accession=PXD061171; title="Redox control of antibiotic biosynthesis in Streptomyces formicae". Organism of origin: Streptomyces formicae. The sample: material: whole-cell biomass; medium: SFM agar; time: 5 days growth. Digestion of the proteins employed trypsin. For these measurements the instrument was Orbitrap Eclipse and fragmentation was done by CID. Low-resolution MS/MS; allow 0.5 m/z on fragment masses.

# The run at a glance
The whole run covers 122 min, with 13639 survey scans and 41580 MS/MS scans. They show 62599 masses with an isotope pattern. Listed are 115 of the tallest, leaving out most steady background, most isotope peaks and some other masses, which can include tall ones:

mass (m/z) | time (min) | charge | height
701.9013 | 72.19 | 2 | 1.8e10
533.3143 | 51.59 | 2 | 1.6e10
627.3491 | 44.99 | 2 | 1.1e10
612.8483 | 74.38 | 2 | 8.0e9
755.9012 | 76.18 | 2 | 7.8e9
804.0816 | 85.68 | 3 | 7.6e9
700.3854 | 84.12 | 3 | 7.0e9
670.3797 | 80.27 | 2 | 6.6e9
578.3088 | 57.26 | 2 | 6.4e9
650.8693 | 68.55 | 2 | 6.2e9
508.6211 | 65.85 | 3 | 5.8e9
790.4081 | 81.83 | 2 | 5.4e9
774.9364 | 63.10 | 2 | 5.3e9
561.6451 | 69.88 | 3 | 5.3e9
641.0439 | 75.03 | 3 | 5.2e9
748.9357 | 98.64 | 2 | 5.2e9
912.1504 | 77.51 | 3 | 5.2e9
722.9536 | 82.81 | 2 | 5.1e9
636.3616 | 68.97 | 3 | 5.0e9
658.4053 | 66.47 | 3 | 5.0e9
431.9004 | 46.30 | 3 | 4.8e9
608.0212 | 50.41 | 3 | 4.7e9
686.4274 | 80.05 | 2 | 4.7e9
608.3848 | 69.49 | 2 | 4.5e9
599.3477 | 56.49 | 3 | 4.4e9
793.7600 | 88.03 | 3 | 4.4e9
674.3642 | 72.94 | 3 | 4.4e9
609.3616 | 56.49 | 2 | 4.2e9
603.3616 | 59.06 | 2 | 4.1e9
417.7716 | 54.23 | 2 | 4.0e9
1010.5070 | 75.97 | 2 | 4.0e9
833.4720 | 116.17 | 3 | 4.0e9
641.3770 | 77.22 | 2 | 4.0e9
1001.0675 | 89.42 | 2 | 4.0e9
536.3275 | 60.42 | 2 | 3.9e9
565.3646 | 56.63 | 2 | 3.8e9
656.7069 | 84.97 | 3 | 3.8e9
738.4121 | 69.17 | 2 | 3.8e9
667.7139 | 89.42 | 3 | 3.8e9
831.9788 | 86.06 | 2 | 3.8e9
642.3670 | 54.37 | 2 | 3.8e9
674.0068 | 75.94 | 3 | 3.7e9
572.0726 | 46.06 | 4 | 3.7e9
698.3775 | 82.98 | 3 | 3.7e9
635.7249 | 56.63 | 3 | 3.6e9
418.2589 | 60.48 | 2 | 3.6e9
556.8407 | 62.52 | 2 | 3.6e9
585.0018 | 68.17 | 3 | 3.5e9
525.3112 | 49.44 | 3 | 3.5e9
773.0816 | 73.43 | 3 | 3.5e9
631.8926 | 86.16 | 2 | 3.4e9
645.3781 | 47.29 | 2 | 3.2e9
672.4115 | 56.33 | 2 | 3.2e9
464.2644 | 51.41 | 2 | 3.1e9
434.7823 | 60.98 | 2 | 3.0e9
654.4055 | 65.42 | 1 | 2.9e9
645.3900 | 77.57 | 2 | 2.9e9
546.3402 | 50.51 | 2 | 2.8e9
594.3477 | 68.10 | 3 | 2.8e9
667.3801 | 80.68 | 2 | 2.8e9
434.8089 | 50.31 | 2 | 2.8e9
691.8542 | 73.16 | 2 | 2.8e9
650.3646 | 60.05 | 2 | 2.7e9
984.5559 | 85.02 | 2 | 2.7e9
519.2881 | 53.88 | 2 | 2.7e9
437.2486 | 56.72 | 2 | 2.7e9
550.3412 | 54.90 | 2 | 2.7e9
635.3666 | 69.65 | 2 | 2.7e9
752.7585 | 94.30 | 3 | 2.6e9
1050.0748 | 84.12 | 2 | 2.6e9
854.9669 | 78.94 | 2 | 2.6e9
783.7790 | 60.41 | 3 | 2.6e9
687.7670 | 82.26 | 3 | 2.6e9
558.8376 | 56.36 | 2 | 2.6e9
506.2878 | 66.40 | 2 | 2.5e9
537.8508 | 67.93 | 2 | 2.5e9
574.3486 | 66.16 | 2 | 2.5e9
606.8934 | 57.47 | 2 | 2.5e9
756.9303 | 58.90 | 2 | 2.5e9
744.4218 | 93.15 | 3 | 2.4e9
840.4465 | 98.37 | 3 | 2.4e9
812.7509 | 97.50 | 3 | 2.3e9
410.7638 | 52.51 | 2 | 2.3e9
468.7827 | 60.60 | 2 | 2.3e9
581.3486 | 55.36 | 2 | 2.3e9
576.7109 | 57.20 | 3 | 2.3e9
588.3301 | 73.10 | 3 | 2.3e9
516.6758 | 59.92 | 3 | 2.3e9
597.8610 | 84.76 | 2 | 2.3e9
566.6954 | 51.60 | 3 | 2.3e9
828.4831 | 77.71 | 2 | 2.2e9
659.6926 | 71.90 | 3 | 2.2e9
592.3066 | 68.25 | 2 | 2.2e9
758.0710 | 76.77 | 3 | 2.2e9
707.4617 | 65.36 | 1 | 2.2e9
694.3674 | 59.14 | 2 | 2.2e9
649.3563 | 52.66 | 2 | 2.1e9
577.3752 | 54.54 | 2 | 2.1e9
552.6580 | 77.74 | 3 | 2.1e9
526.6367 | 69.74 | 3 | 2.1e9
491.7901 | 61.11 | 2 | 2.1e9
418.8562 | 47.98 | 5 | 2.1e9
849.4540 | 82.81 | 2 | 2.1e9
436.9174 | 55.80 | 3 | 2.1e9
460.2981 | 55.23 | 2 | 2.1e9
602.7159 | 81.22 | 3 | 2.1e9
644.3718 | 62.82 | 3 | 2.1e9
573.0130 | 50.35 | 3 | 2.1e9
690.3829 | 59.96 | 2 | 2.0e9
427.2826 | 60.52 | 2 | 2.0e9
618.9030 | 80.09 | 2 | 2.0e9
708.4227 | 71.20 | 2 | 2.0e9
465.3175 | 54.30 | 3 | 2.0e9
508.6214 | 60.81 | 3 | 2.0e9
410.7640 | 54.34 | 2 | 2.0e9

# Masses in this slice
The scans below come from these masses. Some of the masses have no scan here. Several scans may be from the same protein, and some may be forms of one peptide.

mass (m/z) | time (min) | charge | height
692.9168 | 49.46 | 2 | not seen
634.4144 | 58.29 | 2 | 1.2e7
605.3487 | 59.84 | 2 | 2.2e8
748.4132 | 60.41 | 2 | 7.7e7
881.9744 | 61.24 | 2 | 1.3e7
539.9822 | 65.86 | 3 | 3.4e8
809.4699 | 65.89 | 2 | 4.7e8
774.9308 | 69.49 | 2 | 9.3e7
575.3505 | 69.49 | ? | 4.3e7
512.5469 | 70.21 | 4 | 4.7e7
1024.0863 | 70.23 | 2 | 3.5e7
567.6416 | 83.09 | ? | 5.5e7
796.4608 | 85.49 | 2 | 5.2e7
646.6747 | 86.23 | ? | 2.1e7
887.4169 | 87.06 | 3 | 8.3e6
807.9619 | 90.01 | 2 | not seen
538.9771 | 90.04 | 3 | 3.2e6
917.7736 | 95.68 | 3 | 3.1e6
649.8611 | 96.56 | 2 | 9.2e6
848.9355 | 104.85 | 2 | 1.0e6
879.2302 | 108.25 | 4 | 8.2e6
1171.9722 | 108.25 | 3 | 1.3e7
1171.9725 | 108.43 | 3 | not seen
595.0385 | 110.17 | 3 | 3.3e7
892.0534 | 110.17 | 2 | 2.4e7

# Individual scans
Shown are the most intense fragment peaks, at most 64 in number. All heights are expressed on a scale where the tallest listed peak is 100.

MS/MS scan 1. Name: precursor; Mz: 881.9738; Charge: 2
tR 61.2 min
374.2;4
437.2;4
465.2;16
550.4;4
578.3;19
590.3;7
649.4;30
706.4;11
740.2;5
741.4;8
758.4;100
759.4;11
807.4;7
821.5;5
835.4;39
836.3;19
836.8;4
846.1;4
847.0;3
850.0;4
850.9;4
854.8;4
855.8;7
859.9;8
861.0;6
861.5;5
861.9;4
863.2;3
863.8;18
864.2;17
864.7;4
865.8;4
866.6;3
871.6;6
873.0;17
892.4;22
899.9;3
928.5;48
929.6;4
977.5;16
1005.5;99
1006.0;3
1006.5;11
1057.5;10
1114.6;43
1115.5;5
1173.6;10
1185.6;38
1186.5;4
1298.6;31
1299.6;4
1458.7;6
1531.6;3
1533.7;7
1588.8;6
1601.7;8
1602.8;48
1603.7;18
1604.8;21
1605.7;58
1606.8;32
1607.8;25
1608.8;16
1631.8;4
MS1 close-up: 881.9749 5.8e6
Assignment: (tmtpro)-C(cam)LAGEGIPAGGTISR
Confidence: high, 99%
Alternatives: nothing close
Source protein: ABC transporter ATP-binding protein (KY5_1757c, A0A291Q5L1)
Annotation: 590.3 [y6] | 758.4 [y8 +PA] | 871.6 [y9 +I] | 928.5 [y10 +G] | 1057.5 [y11 +E] | 1114.6 [y12 +G] | 1185.6 [y13 +A] | 1298.6 [y14 +L] | 465.2 [b1 +(tmtpro)-C(cam)] | 578.3 [b2 +L] | 649.4 [b3 +A] | 706.4 [b4 +G] | 835.4 [b5 +E] | 892.4 [b6 +G] | 1005.5 [b7 +I] | 1173.6 [b9 +PA] | 1588.8 [b14] | 741.4 [y8-NH3] | 437.2 [a1] | 550.4 [a2] | 807.4 [a5] | 977.5 [a7] | 873.0 [prec-H2O^2] | 759.4 [y8+i] | 836.3 [b5+i] | 929.6 [y10+i] | 1115.5 [y12+i] | 1186.5 [y13+i] | 1299.6 [y14+i]

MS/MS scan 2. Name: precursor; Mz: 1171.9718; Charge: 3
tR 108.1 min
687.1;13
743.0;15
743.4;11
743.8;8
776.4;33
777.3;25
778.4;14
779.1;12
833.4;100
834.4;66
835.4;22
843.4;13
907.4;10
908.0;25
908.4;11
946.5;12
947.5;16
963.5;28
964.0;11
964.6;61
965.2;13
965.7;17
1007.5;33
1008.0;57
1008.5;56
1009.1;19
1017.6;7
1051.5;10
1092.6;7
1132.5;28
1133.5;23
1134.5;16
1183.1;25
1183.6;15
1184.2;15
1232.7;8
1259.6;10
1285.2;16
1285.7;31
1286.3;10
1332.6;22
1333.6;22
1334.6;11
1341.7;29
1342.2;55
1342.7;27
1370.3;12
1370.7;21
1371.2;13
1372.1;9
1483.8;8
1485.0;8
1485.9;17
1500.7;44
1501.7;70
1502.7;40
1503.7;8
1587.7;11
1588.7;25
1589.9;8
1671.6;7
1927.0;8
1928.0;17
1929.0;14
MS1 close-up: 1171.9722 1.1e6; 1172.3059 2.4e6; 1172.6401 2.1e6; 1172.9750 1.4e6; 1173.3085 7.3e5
Assignment: (ac)-STAATGK(tmtpro)PVVLIAEELSPATVDALGPDFEIR
Confidence: fairly high, 90%
Alternatives: nothing close
Source protein: D-3-phosphoglycerate dehydrogenase (KY5_5674, A0A291QGG2)
Annotation: 776.4 [y6] | 833.4 [y7 +G] | 946.5 [y8 +L] | 1017.6 [y9 +A] | 1132.5 [y10 +D] | 1332.6 [y12 +TV] | 1500.7 [y14 +PA] | 1587.7 [y15 +S] | 963.5 [b7] | 1485.0 [b12] | 743.0 [b12^2] | 908.0 [b15^2 +AEE] | 1927.0 [b16 +L] | 964.0 [b16^2] | 1008.0 [b17^2 +S] | 1285.2 [b23^2] | 1341.7 [b24^2 +L] | 1183.1 [b21-NH3^2 or b21-H2O^2] | 834.4 [y7+i] | 1133.5 [y10+i] | 1333.6 [y12+i]

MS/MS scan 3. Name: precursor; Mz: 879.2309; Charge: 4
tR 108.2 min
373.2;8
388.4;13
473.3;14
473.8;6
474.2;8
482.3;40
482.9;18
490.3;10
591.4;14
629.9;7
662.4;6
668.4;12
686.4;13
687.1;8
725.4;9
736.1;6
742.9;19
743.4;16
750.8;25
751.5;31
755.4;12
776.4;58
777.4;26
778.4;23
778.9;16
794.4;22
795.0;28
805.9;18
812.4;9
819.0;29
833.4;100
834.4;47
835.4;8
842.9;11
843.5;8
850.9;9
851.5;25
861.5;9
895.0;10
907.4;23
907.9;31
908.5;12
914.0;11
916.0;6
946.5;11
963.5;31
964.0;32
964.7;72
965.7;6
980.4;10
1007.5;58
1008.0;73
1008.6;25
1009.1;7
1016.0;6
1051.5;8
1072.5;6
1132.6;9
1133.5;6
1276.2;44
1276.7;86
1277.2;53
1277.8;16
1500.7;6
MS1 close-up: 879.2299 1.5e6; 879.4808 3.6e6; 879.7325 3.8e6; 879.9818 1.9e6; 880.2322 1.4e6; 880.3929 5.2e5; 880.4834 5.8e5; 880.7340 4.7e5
Same neutral mass as scan 2, at another charge and at about the same time. Recurring here: that scan's b15^2, b16^2, b17^2, y6, y7, y8, y10 and y14.
Assignment: (ac)-STAATGK(tmtpro)PVVLIAEELSPATVDALGPDFEIR
Confidence: high, 99%
Alternatives: nothing close
Source protein: D-3-phosphoglycerate dehydrogenase (KY5_5674, A0A291QGG2)
Annotation: 776.4 [y6] | 833.4 [y7 +G] | 946.5 [y8 +L] | 473.8 [y8^2] | 1132.6 [y10 +DA] | 1500.7 [y14] | 750.8 [y14^2] | 794.4 [y15^2 +S] | 850.9 [y16^2 +L] | 916.0 [y17^2 +E] | 980.4 [y18^2 +E] | 1016.0 [y19^2 +A] | 1072.5 [y20^2 +I] | 1276.7 [y24^2] | 373.2 [b4] | 963.5 [b7 +TGK(tmtpro)] | 482.3 [b7^2] | 629.9 [b10^2 +PVV] | 686.4 [b11^2 +L] | 742.9 [b12^2 +I] | 778.9 [b13^2 +A] | 843.5 [b14^2 +E] | 907.9 [b15^2 +E] | 964.0 [b16^2 +L] | 1008.0 [b17^2 +S] | 662.4 [y5-NH3] | 777.4 [y6+i] | 834.4 [y7+i] | 1133.5 [y10+i]

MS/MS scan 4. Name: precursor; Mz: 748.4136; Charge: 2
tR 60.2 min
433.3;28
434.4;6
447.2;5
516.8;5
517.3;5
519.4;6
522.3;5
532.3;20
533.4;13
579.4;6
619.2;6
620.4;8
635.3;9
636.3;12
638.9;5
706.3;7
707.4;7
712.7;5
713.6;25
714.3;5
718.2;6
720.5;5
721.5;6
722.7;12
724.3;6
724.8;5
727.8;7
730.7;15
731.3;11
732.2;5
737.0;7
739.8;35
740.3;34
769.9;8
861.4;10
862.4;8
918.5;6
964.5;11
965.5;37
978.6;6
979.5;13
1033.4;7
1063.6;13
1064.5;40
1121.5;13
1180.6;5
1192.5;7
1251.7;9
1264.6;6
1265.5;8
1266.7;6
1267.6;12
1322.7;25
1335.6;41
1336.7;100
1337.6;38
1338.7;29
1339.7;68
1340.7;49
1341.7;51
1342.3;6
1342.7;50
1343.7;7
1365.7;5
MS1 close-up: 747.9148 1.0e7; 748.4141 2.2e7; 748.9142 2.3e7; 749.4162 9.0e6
Assignment: (tmtpro)-QVSEIGGGFAAR
Confidence: fairly high, 90%
Alternatives: nothing close
Source protein: Ferric iron ABC transporter, iron-binding protein (KY5_2996c, A0A291Q9A5)
Annotation: 635.3 [y7] | 964.5 [y10 +SEI] | 1063.6 [y11 +V] | 433.3 [b1 +(tmtpro)-Q] | 532.3 [b2 +V] | 619.2 [b3 +S] | 861.4 [b5 +EI] | 918.5 [b6 +G] | 447.2 [y4-NH3] | 720.5 [a4] | 731.3 [b4-NH3 or y8-NH3] | 739.8 [prec-H2O^2] | 740.3 [prec-NH3^2] | 434.4 [b1+i]

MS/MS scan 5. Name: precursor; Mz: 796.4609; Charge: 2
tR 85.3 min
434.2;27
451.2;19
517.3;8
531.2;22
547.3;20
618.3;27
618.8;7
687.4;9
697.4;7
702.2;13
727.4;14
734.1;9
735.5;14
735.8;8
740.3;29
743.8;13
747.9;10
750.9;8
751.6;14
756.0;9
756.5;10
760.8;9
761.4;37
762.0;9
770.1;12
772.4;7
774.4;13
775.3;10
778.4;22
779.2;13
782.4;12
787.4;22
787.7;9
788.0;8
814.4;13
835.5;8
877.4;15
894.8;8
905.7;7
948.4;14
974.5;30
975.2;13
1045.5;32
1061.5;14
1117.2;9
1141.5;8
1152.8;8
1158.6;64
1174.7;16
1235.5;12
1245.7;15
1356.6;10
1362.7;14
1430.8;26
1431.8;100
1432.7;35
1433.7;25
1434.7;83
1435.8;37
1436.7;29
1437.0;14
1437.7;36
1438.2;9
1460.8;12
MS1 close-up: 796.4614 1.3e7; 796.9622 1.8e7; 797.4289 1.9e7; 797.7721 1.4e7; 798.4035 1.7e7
Assignment: (tmtpro)-ELAC(cam)GLLLATAR
Confidence: high, 99%
Alternatives: nothing close
Source protein: D-3-phosphoglycerate dehydrogenase (KY5_5674, A0A291QGG2)
Annotation: 531.2 [y5] | 814.4 [y8 +GLL] | 974.5 [y9 +C(cam)] | 1045.5 [y10 +A] | 1158.6 [y11 +L] | 434.2 [b1 +(tmtpro)-E] | 547.3 [b2 +L] | 618.3 [b3 +A] | 778.4 [b4 +C(cam)] | 835.5 [b5 +G] | 948.4 [b6 +L] | 1061.5 [b7 +L] | 1174.7 [b8 +L] | 1245.7 [b9 +A] | 1141.5 [y11-NH3] | 787.4 [prec-H2O^2] | 779.2 [b4+i]

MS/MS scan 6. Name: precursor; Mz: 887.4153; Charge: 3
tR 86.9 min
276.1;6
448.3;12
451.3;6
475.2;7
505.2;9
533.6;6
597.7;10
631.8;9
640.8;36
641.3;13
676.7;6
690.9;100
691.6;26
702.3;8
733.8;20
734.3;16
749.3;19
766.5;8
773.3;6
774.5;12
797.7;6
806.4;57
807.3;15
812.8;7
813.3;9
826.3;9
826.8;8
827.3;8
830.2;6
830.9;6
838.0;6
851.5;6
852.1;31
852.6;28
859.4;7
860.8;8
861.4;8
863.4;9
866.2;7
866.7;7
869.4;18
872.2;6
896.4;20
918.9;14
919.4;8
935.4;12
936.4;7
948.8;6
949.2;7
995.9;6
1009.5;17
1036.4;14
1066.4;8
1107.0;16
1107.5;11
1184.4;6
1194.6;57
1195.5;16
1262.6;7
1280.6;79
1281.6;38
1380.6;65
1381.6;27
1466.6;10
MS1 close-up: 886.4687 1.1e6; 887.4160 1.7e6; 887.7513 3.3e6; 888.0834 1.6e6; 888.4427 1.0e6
Assignment: (tmtpro)-TNSC(cam)ELGQWPFTEGPGFGDTR
Confidence: high, 99%
Alternatives: nothing close
Source protein: Asp-tRNAAsn/Glu-tRNAGln amidotransferase A subunit-related amidase (KY5_7472c, A0A291QKZ0)
Annotation: 276.1 [y2 +TR] | 448.3 [y4 +GD] | 749.3 [y7 +PGF] | 806.4 [y8 +G] | 935.4 [y9 +E] | 1036.4 [y10 +T] | 1280.6 [y12 +PF] | 640.8 [y12^2] | 1466.6 [y13 +W] | 733.8 [y13^2] | 826.3 [y15^2 +GQ] | 896.4 [b5] | 1009.5 [b6 +L] | 505.2 [b6^2] | 1066.4 [b7 +G] | 1194.6 [b8 +Q] | 1380.6 [b9 +W] | 690.9 [b9^2] | 813.3 [b11^2 +PF] | 863.4 [b12^2 +T] | 1107.0 [b17^2] | 1262.6 [y12-H2O] | 631.8 [y12-H2O^2] | 918.9 [b13-H2O^2] | 807.3 [y8+i] | 936.4 [y9+i] | 1195.5 [b8+i] | 1281.6 [y12+i] | 1381.6 [b9+i]

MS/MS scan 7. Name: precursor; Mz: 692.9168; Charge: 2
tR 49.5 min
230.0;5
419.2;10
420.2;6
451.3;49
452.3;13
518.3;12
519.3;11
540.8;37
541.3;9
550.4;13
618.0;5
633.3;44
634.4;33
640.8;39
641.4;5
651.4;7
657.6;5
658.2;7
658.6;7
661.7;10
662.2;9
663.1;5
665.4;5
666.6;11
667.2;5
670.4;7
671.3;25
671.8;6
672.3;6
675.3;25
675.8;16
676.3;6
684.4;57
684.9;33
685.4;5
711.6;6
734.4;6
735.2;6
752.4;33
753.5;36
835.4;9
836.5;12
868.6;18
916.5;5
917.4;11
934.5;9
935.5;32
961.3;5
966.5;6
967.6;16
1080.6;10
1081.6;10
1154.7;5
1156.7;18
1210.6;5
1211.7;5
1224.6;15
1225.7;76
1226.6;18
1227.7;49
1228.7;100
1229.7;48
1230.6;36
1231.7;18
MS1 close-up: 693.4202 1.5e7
Assignment: (tmtpro)-NVDTTVK(tmtpro)
Confidence: high, 99%
Alternatives: nothing close
Source protein: Membrane protein insertase YidC (KY5_4060c, A0A291QBY2)
Annotation: 451.3 [y1 +K(tmtpro)] | 550.4 [y2 +V] | 651.4 [y3 +T] | 752.4 [y4 +T] | 966.5 [y6 +VD] | 419.2 [b1 +(tmtpro)-N] | 518.3 [b2 +V] | 633.3 [b3 +D] | 835.4 [b5 +TT] | 934.5 [b6 +V] | 916.5 [b6-H2O] | 917.4 [b6-NH3] | 684.9 [prec-NH3^2] | 452.3 [y1+i]

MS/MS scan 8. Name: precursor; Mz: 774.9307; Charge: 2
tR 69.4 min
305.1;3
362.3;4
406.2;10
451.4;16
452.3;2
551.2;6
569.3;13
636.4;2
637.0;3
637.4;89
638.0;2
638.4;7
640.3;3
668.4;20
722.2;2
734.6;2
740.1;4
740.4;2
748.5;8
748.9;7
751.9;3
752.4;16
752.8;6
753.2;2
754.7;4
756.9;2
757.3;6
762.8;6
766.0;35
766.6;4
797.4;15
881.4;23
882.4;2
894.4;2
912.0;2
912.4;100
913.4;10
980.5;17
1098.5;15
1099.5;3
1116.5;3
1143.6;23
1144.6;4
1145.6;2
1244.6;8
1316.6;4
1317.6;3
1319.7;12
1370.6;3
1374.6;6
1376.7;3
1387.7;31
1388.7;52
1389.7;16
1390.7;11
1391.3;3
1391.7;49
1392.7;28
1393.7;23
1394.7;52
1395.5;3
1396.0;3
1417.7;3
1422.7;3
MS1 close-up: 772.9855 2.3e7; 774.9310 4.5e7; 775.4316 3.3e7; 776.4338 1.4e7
Assignment: (tmtpro)-TYVEDWK(tmtpro)
Confidence: high, 99%
Alternatives: nothing close
Source protein: Ferric iron ABC transporter, iron-binding protein (KY5_2996c, A0A291Q9A5)
Annotation: 451.4 [y1 +K(tmtpro)] | 637.4 [y2 +W] | 752.4 [y3 +D] | 881.4 [y4 +E] | 980.5 [y5 +V] | 1143.6 [y6 +Y] | 406.2 [b1 +(tmtpro)-T] | 569.3 [b2 +Y] | 668.4 [b3 +V] | 797.4 [b4 +E] | 912.4 [b5 +D] | 1098.5 [b6 +W] | 551.2 [b2-H2O] | 894.4 [b5-H2O] | 640.3 [a3] | 766.0 [prec-H2O^2] | 452.3 [y1+i] | 882.4 [y4+i] | 913.4 [b5+i] | 1099.5 [b6+i] | 1144.6 [y6+i]

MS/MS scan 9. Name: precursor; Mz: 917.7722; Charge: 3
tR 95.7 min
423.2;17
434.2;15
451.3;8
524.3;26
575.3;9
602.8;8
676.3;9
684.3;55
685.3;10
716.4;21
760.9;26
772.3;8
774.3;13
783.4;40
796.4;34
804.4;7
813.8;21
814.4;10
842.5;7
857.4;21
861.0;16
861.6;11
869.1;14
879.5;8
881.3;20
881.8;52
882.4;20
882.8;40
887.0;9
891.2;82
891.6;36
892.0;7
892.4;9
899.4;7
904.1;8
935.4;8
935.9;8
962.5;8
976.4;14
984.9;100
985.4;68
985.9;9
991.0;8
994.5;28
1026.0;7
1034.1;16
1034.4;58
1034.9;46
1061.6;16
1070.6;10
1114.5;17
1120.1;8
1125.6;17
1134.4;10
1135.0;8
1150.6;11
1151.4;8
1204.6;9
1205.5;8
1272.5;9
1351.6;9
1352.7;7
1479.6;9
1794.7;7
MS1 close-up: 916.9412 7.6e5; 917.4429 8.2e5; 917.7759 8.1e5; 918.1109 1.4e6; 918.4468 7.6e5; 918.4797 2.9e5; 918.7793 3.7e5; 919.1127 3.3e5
Assignment: (tmtpro)-EPC(cam)TDSPLFQFDQVVC(cam)TPHLG
Confidence: high, 99%
Alternatives: nothing close
Source protein: D-3-phosphoglycerate dehydrogenase (KY5_5674, A0A291QGG2)
Annotation: 423.2 [y4] | 524.3 [y5 +T] | 684.3 [y6 +C(cam)] | 783.4 [y7 +V] | 882.4 [y8 +V] | 1125.6 [y10 +DQ] | 1272.5 [y11 +F] | 879.5 [y15^2] | 434.2 [b1 +(tmtpro)-E] | 994.5 [b6] | 1204.6 [b8 +PL] | 602.8 [b8^2] | 1351.6 [b9 +F] | 1479.6 [b10 +Q] | 813.8 [b11^2 +F] | 935.4 [b13^2 +DQ] | 984.9 [b14^2 +V] | 1034.4 [b15^2 +V] | 1114.5 [b16^2 +C(cam)] | 1150.6 [y20-H2O^2] | 774.3 [y13^2 or b4-H2O] | 976.4 [b6-H2O or b14-H2O^2] | 685.3 [y6+i] | 1205.5 [b8+i] | 1352.7 [b9+i]

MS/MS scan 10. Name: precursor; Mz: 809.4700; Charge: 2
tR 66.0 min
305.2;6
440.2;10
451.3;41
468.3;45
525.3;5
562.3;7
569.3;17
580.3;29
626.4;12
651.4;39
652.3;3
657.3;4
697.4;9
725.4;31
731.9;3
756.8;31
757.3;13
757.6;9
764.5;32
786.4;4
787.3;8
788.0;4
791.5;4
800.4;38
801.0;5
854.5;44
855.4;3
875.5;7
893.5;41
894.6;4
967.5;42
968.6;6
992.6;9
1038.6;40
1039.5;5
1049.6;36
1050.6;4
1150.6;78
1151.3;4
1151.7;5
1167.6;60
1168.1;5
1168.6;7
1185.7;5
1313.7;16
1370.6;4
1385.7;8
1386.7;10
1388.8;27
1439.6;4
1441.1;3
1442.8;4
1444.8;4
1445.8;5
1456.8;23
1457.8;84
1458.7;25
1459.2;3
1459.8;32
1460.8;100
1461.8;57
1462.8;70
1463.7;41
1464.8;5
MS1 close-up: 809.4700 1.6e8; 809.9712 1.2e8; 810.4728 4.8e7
Assignment: (tmtpro)-YTGVELAEK(tmtpro)
Confidence: high, 99%
Alternatives: nothing close
Source protein: D-3-phosphoglycerate dehydrogenase (KY5_5674, A0A291QGG2)
Annotation: 451.3 [y1 +K(tmtpro)] | 580.3 [y2 +E] | 651.4 [y3 +A] | 764.5 [y4 +L] | 893.5 [y5 +E] | 992.6 [y6 +V] | 1049.6 [y7 +G] | 525.3 [y7^2] | 1150.6 [y8 +T] | 468.3 [b1 +(tmtpro)-Y] | 569.3 [b2 +T] | 626.4 [b3 +G] | 725.4 [b4 +V] | 854.5 [b5 +E] | 967.5 [b6 +L] | 1038.6 [b7 +A] | 1167.6 [b8 +E] | 562.3 [y2-H2O] | 875.5 [y5-H2O] | 440.2 [a1] | 697.4 [a4] | 800.4 [prec-H2O^2] | 652.3 [y3+i] | 855.4 [b5+i] | 894.6 [y5+i] | 968.6 [b6+i] | 1039.5 [b7+i] | 1050.6 [y7+i]

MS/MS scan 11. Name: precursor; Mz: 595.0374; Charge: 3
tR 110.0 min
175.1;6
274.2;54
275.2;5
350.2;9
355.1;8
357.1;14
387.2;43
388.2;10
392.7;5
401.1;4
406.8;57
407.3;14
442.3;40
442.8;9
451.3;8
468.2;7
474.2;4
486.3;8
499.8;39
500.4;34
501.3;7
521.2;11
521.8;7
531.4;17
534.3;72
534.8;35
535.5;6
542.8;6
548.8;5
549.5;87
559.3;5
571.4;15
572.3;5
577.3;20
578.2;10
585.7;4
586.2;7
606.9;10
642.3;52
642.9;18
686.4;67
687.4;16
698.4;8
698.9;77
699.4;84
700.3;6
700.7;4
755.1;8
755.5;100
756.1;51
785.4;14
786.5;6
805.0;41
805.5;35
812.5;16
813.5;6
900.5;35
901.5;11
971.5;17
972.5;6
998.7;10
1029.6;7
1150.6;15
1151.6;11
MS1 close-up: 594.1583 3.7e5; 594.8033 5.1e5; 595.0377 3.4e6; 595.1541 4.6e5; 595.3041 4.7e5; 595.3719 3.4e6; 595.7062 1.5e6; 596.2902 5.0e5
Assignment: (tmtpro)-LLPAIADVDAILVR
Confidence: high, 99%
Alternatives: nothing close
Source protein: D-3-phosphoglycerate dehydrogenase (KY5_5674, A0A291QGG2)
Annotation: 175.1 [y1 +R] | 274.2 [y2 +V] | 387.2 [y3 +L] | 500.4 [y4 +I] | 571.4 [y5 +A] | 686.4 [y6 +D] | 785.4 [y7 +V] | 900.5 [y8 +D] | 971.5 [y9 +A] | 486.3 [y9^2] | 542.8 [y10^2 +I] | 531.4 [b2 +(tmtpro)-LL] | 699.4 [b4 +PA] | 350.2 [b4^2] | 812.5 [b5 +I] | 998.7 [b7 +AD] | 499.8 [b7^2] | 549.5 [b8^2 +V] | 606.9 [b9^2 +D] | 642.3 [b10^2 +A] | 698.9 [b11^2 +I] | 755.5 [b12^2 +L] | 805.0 [b13^2 +V] | 388.2 [y3+i] | 501.3 [y4+i] | 572.3 [y5+i] | 687.4 [y6+i] | 700.3 [b4+i] | 786.5 [y7+i] | 813.5 [b5+i] | 901.5 [y8+i] | 972.5 [y9+i]

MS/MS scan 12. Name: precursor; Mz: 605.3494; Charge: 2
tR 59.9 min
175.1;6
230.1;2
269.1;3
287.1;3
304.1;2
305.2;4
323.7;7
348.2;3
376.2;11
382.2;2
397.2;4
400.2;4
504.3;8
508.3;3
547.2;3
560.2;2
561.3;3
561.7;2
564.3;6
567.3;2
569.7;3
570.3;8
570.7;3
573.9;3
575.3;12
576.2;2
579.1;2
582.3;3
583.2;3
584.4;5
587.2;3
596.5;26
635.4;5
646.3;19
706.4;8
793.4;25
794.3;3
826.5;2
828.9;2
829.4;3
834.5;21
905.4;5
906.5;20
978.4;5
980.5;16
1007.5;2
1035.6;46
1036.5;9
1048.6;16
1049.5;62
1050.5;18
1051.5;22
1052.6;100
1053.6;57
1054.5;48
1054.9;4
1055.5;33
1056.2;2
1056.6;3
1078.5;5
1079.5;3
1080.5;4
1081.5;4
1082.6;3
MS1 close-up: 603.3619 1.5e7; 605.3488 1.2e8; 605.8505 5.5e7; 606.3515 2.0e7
Assignment: (tmtpro)-AQAAFLER
Confidence: high, 99%
Alternatives: nothing close
Source protein: Membrane protein insertase YidC (KY5_4060c, A0A291QBY2)
Annotation: 175.1 [y1 +R] | 304.1 [y2 +E] | 564.3 [y4 +FL] | 635.4 [y5 +A] | 706.4 [y6 +A] | 834.5 [y7 +Q] | 376.2 [b1 +(tmtpro)-A] | 504.3 [b2 +Q] | 575.3 [b3 +A] | 646.3 [b4 +A] | 793.4 [b5 +F] | 906.5 [b6 +L] | 1035.6 [b7 +E] | 287.1 [y2-NH3] | 400.2 [y3-NH3] | 348.2 [a1] | 596.5 [prec-H2O^2] | 576.2 [b3+i] | 794.3 [b5+i] | 1036.5 [b7+i]

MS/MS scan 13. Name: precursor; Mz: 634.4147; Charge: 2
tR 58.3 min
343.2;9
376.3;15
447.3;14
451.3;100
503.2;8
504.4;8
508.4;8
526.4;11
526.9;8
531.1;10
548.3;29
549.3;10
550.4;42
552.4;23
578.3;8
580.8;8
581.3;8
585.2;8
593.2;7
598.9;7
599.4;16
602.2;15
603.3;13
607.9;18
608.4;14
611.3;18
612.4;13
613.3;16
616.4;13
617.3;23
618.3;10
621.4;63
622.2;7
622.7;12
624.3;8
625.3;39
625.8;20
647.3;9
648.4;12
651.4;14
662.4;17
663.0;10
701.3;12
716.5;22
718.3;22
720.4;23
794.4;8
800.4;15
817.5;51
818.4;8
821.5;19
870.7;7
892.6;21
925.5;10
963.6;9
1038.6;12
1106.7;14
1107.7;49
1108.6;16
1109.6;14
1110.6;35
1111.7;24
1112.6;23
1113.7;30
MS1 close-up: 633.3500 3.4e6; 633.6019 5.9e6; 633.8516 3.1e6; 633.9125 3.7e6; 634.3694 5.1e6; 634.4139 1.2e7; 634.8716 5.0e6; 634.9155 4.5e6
Assignment: (tmtpro)-AAGLVTK(tmtpro)
Confidence: fairly high, 90%
Alternatives: nothing close
Source protein: Ferric iron ABC transporter, iron-binding protein (KY5_2996c, A0A291Q9A5)
Annotation: 451.3 [y1 +K(tmtpro)] | 552.4 [y2 +T] | 651.4 [y3 +V] | 821.5 [y5 +GL] | 892.6 [y6 +A] | 376.3 [b1 +(tmtpro)-A] | 447.3 [b2 +A] | 504.4 [b3 +G] | 617.3 [b4 +L] | 716.5 [b5 +V] | 817.5 [b6 +T] | 599.4 [b4-H2O] | 625.3 [prec-H2O^2] | 618.3 [b4+i] | 818.4 [b6+i]

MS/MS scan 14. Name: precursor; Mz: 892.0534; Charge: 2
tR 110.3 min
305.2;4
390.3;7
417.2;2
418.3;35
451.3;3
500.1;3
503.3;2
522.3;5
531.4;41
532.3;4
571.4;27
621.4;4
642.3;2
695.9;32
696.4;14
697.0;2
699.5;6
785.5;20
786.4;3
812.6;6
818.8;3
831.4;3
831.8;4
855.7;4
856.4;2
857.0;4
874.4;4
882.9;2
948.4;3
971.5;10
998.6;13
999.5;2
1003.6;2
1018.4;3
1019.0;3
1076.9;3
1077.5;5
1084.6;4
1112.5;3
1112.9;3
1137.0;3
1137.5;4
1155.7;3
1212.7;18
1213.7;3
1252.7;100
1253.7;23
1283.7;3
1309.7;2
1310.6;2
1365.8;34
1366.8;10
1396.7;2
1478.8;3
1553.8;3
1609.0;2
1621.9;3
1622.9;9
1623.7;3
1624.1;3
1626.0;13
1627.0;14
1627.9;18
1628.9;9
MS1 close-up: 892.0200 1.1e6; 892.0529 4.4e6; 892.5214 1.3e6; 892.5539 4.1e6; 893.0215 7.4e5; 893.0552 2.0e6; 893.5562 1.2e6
The same neutral mass as scan 11, at another charge and at about the same time. Recurring here: scan 11's b2, b4, b5, b7, y5, y7 and y9.
Assignment: (tmtpro)-LLPAIADVDAILVR
Confidence: high, 99%
Alternatives: nothing close
Source protein: D-3-phosphoglycerate dehydrogenase (KY5_5674, A0A291QGG2)
Annotation: 571.4 [y5] | 785.5 [y7 +VD] | 971.5 [y9 +AD] | 1084.6 [y10 +I] | 1155.7 [y11 +A] | 1252.7 [y12 +P] | 1365.8 [y13 +L] | 418.3 [b1 +(tmtpro)-L] | 531.4 [b2 +L] | 699.5 [b4 +PA] | 812.6 [b5 +I] | 998.6 [b7 +AD] | 1212.7 [b9 +VD] | 1283.7 [b10 +A] | 1396.7 [b11 +I] | 1609.0 [b13 +LV] | 390.3 [a1] | 503.3 [a2] | 855.7 [a6] | 532.3 [b2+i] | 786.4 [y7+i] | 999.5 [b7+i] | 1213.7 [b9+i] | 1253.7 [y12+i] | 1366.8 [y13+i]

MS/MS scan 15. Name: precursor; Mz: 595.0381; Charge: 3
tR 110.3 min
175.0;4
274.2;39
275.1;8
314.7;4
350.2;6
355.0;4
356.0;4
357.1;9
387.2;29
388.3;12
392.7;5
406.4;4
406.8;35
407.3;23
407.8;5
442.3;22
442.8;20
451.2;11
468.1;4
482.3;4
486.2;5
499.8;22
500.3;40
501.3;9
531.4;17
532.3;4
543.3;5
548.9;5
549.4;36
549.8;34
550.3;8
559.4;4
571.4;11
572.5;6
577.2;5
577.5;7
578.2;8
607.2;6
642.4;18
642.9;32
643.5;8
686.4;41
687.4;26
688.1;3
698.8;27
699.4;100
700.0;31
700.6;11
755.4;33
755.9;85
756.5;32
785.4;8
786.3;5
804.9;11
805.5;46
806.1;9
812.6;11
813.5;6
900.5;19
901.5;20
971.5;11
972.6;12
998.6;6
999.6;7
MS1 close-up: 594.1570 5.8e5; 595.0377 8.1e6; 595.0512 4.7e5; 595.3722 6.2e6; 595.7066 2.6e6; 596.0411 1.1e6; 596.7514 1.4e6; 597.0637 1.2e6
The same neutral mass as scan 14, in a different charge state and at about the same time. Recurring here: scan 14's b2, b5, b7, y5, y7 and y9.
Assignment: (tmtpro)-LLPAIADVDAILVR
Confidence: high, 99%
Alternatives: nothing close
Source protein: D-3-phosphoglycerate dehydrogenase (KY5_5674, A0A291QGG2)
Annotation: 175.0 [y1 +R] | 274.2 [y2 +V] | 387.2 [y3 +L] | 500.3 [y4 +I] | 571.4 [y5 +A] | 686.4 [y6 +D] | 785.4 [y7 +V] | 900.5 [y8 +D] | 451.2 [y8^2] | 971.5 [y9 +A] | 486.2 [y9^2] | 578.2 [y11^2 +AI] | 531.4 [b2 +(tmtpro)-LL] | 812.6 [b5 +PAI] | 406.8 [b5^2] | 998.6 [b7 +AD] | 499.8 [b7^2] | 549.4 [b8^2 +V] | 642.4 [b10^2 +DA] | 698.8 [b11^2 +I] | 755.9 [b12^2 +L] | 804.9 [b13^2 +V] | 482.3 [y4-H2O] | 501.3 [y4+i] | 532.3 [b2+i] | 786.3 [y7+i] | 813.5 [b5+i]

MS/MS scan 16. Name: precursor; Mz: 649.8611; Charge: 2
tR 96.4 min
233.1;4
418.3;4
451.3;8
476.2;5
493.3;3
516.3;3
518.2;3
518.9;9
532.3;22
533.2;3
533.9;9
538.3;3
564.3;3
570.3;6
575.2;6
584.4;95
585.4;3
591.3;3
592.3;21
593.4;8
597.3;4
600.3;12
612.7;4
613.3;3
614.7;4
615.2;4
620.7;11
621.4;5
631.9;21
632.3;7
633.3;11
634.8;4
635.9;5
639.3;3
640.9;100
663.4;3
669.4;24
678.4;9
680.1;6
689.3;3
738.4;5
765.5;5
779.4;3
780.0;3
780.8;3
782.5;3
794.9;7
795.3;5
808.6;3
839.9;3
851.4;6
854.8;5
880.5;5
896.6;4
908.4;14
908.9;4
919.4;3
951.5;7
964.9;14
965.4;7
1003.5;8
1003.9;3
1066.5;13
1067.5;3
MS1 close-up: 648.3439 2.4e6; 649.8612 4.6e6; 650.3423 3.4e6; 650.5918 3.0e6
Assignment: (tmtpro)-ILFSDADTL
Confidence: medium, 80%
Alternatives: something unlisted, very low, 20%
Source protein: ABC transporter ATP-binding protein (KY5_1757c, A0A291Q5L1), if the peptide is right
Annotation: 233.1 [y2 +TL] | 621.4 [y6] | 418.3 [b1 +(tmtpro)-I] | 678.4 [b3 +LF] | 765.5 [b4 +S] | 880.5 [b5 +D] | 951.5 [b6 +A] | 1066.5 [b7 +D] | 516.3 [y5-H2O] | 640.9 [prec-H2O^2] | 1067.5 [b7+i]

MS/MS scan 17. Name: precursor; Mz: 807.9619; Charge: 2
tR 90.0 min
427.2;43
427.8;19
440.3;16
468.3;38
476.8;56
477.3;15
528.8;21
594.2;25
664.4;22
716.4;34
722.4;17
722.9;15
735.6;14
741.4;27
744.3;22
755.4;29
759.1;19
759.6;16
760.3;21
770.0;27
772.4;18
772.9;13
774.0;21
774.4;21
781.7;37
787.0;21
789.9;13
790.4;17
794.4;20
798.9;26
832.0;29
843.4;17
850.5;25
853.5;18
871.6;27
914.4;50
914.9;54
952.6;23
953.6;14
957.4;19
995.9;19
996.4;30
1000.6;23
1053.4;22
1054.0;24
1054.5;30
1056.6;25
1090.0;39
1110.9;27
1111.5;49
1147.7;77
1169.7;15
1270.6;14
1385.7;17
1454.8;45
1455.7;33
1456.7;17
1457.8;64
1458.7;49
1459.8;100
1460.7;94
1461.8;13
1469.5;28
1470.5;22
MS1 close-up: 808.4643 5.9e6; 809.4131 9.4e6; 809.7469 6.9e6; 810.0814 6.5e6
Assignment: (tmtpro)-YFEVNVLTAVR
Confidence: high, 99%
Alternatives: nothing close
Source protein: Short-chain dehydrogenase/reductase SDR (KY5_0928c, A0A291Q377)
Annotation: 772.4 [y7] | 871.6 [y8 +V] | 1000.6 [y9 +E] | 1147.7 [y10 +F] | 468.3 [b1 +(tmtpro)-Y] | 744.3 [b3 +FE] | 843.4 [b4 +V] | 957.4 [b5 +N] | 1056.6 [b6 +V] | 1169.7 [b7 +L] | 1270.6 [b8 +T] | 755.4 [y7-NH3] | 853.5 [y8-H2O] | 440.3 [a1] | 716.4 [a3] | 798.9 [prec-H2O^2]

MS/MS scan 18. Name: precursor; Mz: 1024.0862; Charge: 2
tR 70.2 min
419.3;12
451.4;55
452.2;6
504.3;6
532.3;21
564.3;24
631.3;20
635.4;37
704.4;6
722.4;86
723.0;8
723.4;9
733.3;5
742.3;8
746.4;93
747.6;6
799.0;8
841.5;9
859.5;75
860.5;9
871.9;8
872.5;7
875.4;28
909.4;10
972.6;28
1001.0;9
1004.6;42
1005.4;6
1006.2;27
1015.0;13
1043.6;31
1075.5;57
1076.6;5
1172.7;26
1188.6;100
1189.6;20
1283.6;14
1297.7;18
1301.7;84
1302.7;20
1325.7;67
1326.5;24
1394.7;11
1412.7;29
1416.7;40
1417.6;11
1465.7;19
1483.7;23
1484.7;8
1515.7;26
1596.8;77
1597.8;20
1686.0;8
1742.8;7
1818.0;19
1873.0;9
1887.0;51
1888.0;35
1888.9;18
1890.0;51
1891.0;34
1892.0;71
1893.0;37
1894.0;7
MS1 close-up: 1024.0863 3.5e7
Assignment: (tmtpro)-GGIVDEEALHSALK(tmtpro)
Confidence: high, 99%
Alternatives: nothing close
Source protein: D-3-phosphoglycerate dehydrogenase (KY5_5674, A0A291QGG2)
Annotation: 451.4 [y1 +K(tmtpro)] | 564.3 [y2 +L] | 635.4 [y3 +A] | 722.4 [y4 +S] | 859.5 [y5 +H] | 972.6 [y6 +L] | 1043.6 [y7 +A] | 1172.7 [y8 +E] | 1301.7 [y9 +E] | 1416.7 [y10 +D] | 1515.7 [y11 +V] | 1686.0 [y13 +GI] | 419.3 [b2 +(tmtpro)-GG] | 532.3 [b3 +I] | 631.3 [b4 +V] | 746.4 [b5 +D] | 875.4 [b6 +E] | 1004.6 [b7 +E] | 1075.5 [b8 +A] | 1188.6 [b9 +L] | 1325.7 [b10 +H] | 1412.7 [b11 +S] | 1483.7 [b12 +A] | 742.3 [b12^2] | 1596.8 [b13 +L] | 799.0 [b13^2] | 704.4 [y4-H2O] | 841.5 [y5-H2O] | 1283.6 [y9-H2O] | 1394.7 [b11-H2O] | 1465.7 [b12-H2O] | 733.3 [b12-H2O^2] | 504.3 [a3] | 1297.7 [a10] | 1015.0 [prec-H2O^2] | 452.2 [y1+i] | 747.6 [b5+i] | 860.5 [y5+i] | 1005.4 [b7+i] | 1076.6 [b8+i] | 1189.6 [b9+i] | 1302.7 [y9+i] | 1326.5 [b10+i] | 1417.6 [y10+i] | 1484.7 [b12+i] | 1597.8 [b13+i]

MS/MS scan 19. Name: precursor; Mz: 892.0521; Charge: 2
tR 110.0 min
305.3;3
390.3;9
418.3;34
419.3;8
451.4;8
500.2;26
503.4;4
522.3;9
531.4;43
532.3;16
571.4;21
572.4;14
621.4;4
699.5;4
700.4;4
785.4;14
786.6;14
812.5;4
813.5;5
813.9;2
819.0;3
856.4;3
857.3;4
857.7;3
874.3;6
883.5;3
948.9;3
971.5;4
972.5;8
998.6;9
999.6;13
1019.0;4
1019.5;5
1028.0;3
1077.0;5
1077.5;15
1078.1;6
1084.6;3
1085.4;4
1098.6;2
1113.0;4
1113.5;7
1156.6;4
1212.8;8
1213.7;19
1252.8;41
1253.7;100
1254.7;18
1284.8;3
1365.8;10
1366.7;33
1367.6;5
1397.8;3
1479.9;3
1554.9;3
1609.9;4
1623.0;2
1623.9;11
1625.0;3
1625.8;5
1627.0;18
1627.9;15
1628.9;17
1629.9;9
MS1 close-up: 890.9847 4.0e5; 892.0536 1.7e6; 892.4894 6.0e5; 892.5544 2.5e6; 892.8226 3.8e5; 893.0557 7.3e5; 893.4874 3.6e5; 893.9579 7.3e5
The same neutral mass as scan 11, at another charge and at about the same time. Recurring here: scan 11's b2, b4, b5, b7, y4, y5, y7 and y9.
Assignment: (tmtpro)-LLPAIADVDAILVR
Confidence: high, 99%
Alternatives: nothing close
Source protein: D-3-phosphoglycerate dehydrogenase (KY5_5674, A0A291QGG2)
Annotation: 500.2 [y4] | 571.4 [y5 +A] | 785.4 [y7 +VD] | 971.5 [y9 +AD] | 1084.6 [y10 +I] | 1252.8 [y12 +PA] | 1365.8 [y13 +L] | 418.3 [b1 +(tmtpro)-L] | 531.4 [b2 +L] | 699.5 [b4 +PA] | 812.5 [b5 +I] | 998.6 [b7 +AD] | 1212.8 [b9 +VD] | 390.3 [a1] | 503.4 [a2] | 419.3 [b1+i] | 532.3 [b2+i]

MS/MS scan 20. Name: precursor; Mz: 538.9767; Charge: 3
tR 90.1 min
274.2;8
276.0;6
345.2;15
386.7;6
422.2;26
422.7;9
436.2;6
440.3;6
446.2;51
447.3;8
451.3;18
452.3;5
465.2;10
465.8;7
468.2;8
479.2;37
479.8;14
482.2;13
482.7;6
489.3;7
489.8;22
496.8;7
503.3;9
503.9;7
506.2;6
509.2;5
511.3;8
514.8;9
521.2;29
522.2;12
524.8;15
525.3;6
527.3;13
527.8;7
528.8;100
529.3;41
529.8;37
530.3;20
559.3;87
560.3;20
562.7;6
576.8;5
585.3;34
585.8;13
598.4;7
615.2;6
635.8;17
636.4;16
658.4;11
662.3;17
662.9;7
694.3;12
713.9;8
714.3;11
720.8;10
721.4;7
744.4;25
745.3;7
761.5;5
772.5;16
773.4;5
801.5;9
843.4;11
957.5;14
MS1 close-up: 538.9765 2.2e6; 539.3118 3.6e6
Same neutral mass as scan 17, in a different charge state and at about the same time. The peaks in common include scan 17's b1, b3, b4, b5 and y7.
Assignment: (tmtpro)-YFEVNVLTAVR
Confidence: high, 99%
Alternatives: nothing close
Source protein: Short-chain dehydrogenase/reductase SDR (KY5_0928c, A0A291Q377)
Annotation: 274.2 [y2 +VR] | 345.2 [y3 +A] | 446.2 [y4 +T] | 559.3 [y5 +L] | 658.4 [y6 +V] | 772.5 [y7 +N] | 386.7 [y7^2] | 436.2 [y8^2 +V] | 468.2 [b1 +(tmtpro)-Y] | 615.2 [b2 +F] | 744.4 [b3 +E] | 843.4 [b4 +V] | 957.5 [b5 +N] | 479.2 [b5^2] | 528.8 [b6^2 +V] | 585.3 [b7^2 +L] | 635.8 [b8^2 +T] | 720.8 [b10^2 +AV] | 662.3 [b9-H2O^2] | 440.3 [a1] | 447.3 [y4+i] | 560.3 [y5+i] | 745.3 [b3+i] | 773.4 [y7+i]

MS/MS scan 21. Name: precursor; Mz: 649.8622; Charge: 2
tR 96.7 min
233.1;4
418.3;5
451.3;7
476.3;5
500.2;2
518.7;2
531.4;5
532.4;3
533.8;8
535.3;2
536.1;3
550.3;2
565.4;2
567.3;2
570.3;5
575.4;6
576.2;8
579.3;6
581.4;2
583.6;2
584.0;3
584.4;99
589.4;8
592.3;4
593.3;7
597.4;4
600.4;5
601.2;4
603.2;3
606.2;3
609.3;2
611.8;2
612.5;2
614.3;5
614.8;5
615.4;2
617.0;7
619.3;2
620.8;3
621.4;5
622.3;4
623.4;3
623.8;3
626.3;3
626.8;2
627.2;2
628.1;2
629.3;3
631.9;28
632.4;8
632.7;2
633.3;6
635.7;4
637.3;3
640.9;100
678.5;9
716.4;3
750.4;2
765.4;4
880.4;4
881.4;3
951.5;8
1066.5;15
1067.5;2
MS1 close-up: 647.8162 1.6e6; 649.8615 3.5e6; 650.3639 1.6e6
Assignment: (tmtpro)-ILFSDADTL
Confidence: high, 99%
Alternatives: nothing close
Source protein: ABC transporter ATP-binding protein (KY5_1757c, A0A291Q5L1)
Annotation: 233.1 [y2 +TL] | 418.3 [b1 +(tmtpro)-I] | 531.4 [b2 +L] | 678.5 [b3 +F] | 765.4 [b4 +S] | 880.4 [b5 +D] | 951.5 [b6 +A] | 1066.5 [b7 +D] | 603.2 [y6-H2O] | 640.9 [prec-H2O^2] | 1067.5 [b7+i]

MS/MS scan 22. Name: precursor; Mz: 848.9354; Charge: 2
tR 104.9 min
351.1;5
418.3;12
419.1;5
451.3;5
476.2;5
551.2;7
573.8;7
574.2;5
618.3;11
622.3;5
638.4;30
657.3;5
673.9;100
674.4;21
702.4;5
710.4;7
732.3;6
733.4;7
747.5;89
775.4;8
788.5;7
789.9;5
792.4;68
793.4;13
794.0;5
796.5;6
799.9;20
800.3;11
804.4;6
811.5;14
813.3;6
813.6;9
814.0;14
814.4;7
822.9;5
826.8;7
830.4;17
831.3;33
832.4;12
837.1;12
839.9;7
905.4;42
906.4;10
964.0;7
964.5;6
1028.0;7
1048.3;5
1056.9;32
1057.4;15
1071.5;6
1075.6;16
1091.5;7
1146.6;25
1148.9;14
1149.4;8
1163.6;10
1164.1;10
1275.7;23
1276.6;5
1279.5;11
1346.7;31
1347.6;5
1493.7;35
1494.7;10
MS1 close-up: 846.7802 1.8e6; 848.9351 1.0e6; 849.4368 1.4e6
Assignment: (tmtpro)-ISTWPWAEAFQG
Confidence: high, 99%
Alternatives: nothing close
Source protein: Asp-tRNAAsn/Glu-tRNAGln amidotransferase A subunit-related amidase (KY5_7472c, A0A291QKZ0)
Annotation: 351.1 [y3 +FQG] | 551.2 [y5 +EA] | 622.3 [y6 +A] | 905.4 [y8 +PW] | 1091.5 [y9 +W] | 1279.5 [y11 +ST] | 418.3 [b1 +(tmtpro)-I] | 792.4 [b4 +STW] | 1075.6 [b6 +PW] | 1146.6 [b7 +A] | 1275.7 [b8 +E] | 1346.7 [b9 +A] | 1493.7 [b10 +F] | 775.4 [b4-NH3] | 839.9 [prec-H2O^2] | 793.4 [b4+i] | 906.4 [y8+i] | 1276.6 [b8+i] | 1347.6 [b9+i] | 1494.7 [b10+i]

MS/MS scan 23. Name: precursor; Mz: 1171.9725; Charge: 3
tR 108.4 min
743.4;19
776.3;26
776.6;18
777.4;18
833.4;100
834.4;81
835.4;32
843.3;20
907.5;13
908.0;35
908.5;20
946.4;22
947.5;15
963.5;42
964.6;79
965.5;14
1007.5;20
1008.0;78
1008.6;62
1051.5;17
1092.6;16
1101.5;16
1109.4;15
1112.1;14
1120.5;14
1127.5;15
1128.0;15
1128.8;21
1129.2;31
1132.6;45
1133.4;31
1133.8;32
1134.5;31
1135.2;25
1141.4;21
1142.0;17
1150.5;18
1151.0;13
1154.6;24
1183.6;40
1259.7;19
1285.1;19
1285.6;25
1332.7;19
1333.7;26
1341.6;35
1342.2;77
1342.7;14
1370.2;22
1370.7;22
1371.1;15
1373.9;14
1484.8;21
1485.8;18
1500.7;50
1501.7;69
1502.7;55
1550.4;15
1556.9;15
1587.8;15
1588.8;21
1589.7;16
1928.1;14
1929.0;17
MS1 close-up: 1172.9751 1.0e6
Same neutral mass as scan 3, at another charge and at about the same time. Shared peaks include that scan's b7, b15^2, b17^2, y6, y7, y8, y10 and y14.
Assignment: (ac)-STAATGK(tmtpro)PVVLIAEELSPATVDALGPDFEIR
Confidence: fairly high, 90%
Alternatives: nothing close
Source protein: D-3-phosphoglycerate dehydrogenase (KY5_5674, A0A291QGG2)
Annotation: 776.3 [y6] | 833.4 [y7 +G] | 946.4 [y8 +L] | 1132.6 [y10 +DA] | 1332.7 [y12 +TV] | 1500.7 [y14 +PA] | 1587.8 [y15 +S] | 1128.8 [y21^2] | 963.5 [b7] | 1484.8 [b12] | 743.4 [b12^2] | 908.0 [b15^2 +AEE] | 1008.0 [b17^2 +LS] | 1142.0 [b20^2 +PAT] | 1285.1 [b23^2 +VDA] | 1341.6 [b24^2 +L] | 1370.2 [b25^2 +G] | 947.5 [y8+i] | 1133.4 [y10+i] | 1485.8 [b12+i]

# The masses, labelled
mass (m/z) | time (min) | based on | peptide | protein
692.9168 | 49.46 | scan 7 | (tmtpro)-NVDTTVK(tmtpro) | Membrane protein insertase YidC (A0A291QBY2)
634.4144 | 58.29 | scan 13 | (tmtpro)-AAGLVTK(tmtpro) | Ferric iron ABC transporter, iron-binding protein (A0A291Q9A5)
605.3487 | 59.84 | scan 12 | (tmtpro)-AQAAFLER | Membrane protein insertase YidC (A0A291QBY2)
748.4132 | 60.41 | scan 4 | (tmtpro)-QVSEIGGGFAAR | Ferric iron ABC transporter, iron-binding protein (A0A291Q9A5)
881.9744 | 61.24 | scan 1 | (tmtpro)-C(cam)LAGEGIPAGGTISR | ABC transporter ATP-binding protein (A0A291Q5L1)
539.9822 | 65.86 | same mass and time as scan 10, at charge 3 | (tmtpro)-YTGVELAEK(tmtpro) | D-3-phosphoglycerate dehydrogenase (A0A291QGG2)
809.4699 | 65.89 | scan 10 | (tmtpro)-YTGVELAEK(tmtpro) | D-3-phosphoglycerate dehydrogenase (A0A291QGG2)
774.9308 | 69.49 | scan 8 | (tmtpro)-TYVEDWK(tmtpro) | Ferric iron ABC transporter, iron-binding protein (A0A291Q9A5)
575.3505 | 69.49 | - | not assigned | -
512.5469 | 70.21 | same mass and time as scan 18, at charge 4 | (tmtpro)-GGIVDEEALHSALK(tmtpro) | D-3-phosphoglycerate dehydrogenase (A0A291QGG2)
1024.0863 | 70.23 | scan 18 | (tmtpro)-GGIVDEEALHSALK(tmtpro) | D-3-phosphoglycerate dehydrogenase (A0A291QGG2)
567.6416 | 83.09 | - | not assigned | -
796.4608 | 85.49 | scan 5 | (tmtpro)-ELAC(cam)GLLLATAR | D-3-phosphoglycerate dehydrogenase (A0A291QGG2)
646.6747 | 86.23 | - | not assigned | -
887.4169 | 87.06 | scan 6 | (tmtpro)-TNSC(cam)ELGQWPFTEGPGFGDTR | Asp-tRNAAsn/Glu-tRNAGln amidotransferase A subunit-related amidase (A0A291QKZ0)
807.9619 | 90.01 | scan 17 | (tmtpro)-YFEVNVLTAVR | Short-chain dehydrogenase/reductase SDR (A0A291Q377)
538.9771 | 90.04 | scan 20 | (tmtpro)-YFEVNVLTAVR | Short-chain dehydrogenase/reductase SDR (A0A291Q377)
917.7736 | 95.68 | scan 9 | (tmtpro)-EPC(cam)TDSPLFQFDQVVC(cam)TPHLG | D-3-phosphoglycerate dehydrogenase (A0A291QGG2)
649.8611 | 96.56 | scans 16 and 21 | (tmtpro)-ILFSDADTL | ABC transporter ATP-binding protein (A0A291Q5L1)
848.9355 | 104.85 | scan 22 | (tmtpro)-ISTWPWAEAFQG | Asp-tRNAAsn/Glu-tRNAGln amidotransferase A subunit-related amidase (A0A291QKZ0)
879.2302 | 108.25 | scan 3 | (ac)-STAATGK(tmtpro)PVVLIAEELSPATVDALGPDFEIR | D-3-phosphoglycerate dehydrogenase (A0A291QGG2)
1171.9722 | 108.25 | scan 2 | (ac)-STAATGK(tmtpro)PVVLIAEELSPATVDALGPDFEIR | D-3-phosphoglycerate dehydrogenase (A0A291QGG2)
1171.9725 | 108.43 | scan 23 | (ac)-STAATGK(tmtpro)PVVLIAEELSPATVDALGPDFEIR | D-3-phosphoglycerate dehydrogenase (A0A291QGG2)
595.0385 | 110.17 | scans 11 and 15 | (tmtpro)-LLPAIADVDAILVR | D-3-phosphoglycerate dehydrogenase (A0A291QGG2)
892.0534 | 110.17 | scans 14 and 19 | (tmtpro)-LLPAIADVDAILVR | D-3-phosphoglycerate dehydrogenase (A0A291QGG2)

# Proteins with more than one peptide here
- Scans 1 and 21: 2 peptides of ABC transporter ATP-binding protein (KY5_1757c, A0A291Q5L1). These scans cover residues 46-60 and 172-180 of its 532 residues. Scan 16 may belong here too.
- Scans 2, 3, 5, 9, 10, 11, 14, 15, 18, 19 and 23: 6 peptides of D-3-phosphoglycerate dehydrogenase (KY5_5674, A0A291QGG2). These scans cover residues 2-32, 42-55, 109-120, 139-147, 238-251 and 266-286 of its 534 residues.
- Scans 4, 8 and 13: 3 peptides of Ferric iron ABC transporter, iron-binding protein (KY5_2996c, A0A291Q9A5). These scans cover residues 273-279, 301-312 and 348-354 of its 359 residues.
- Scans 6 and 22: 2 peptides of Asp-tRNAAsn/Glu-tRNAGln amidotransferase A subunit-related amidase (KY5_7472c, A0A291QKZ0). These scans cover residues 124-144 and 200-211 of its 476 residues.
- Scans 7 and 12: 2 peptides of Membrane protein insertase YidC (KY5_4060c, A0A291QBY2). These scans cover residues 201-207 and 265-272 of its 435 residues.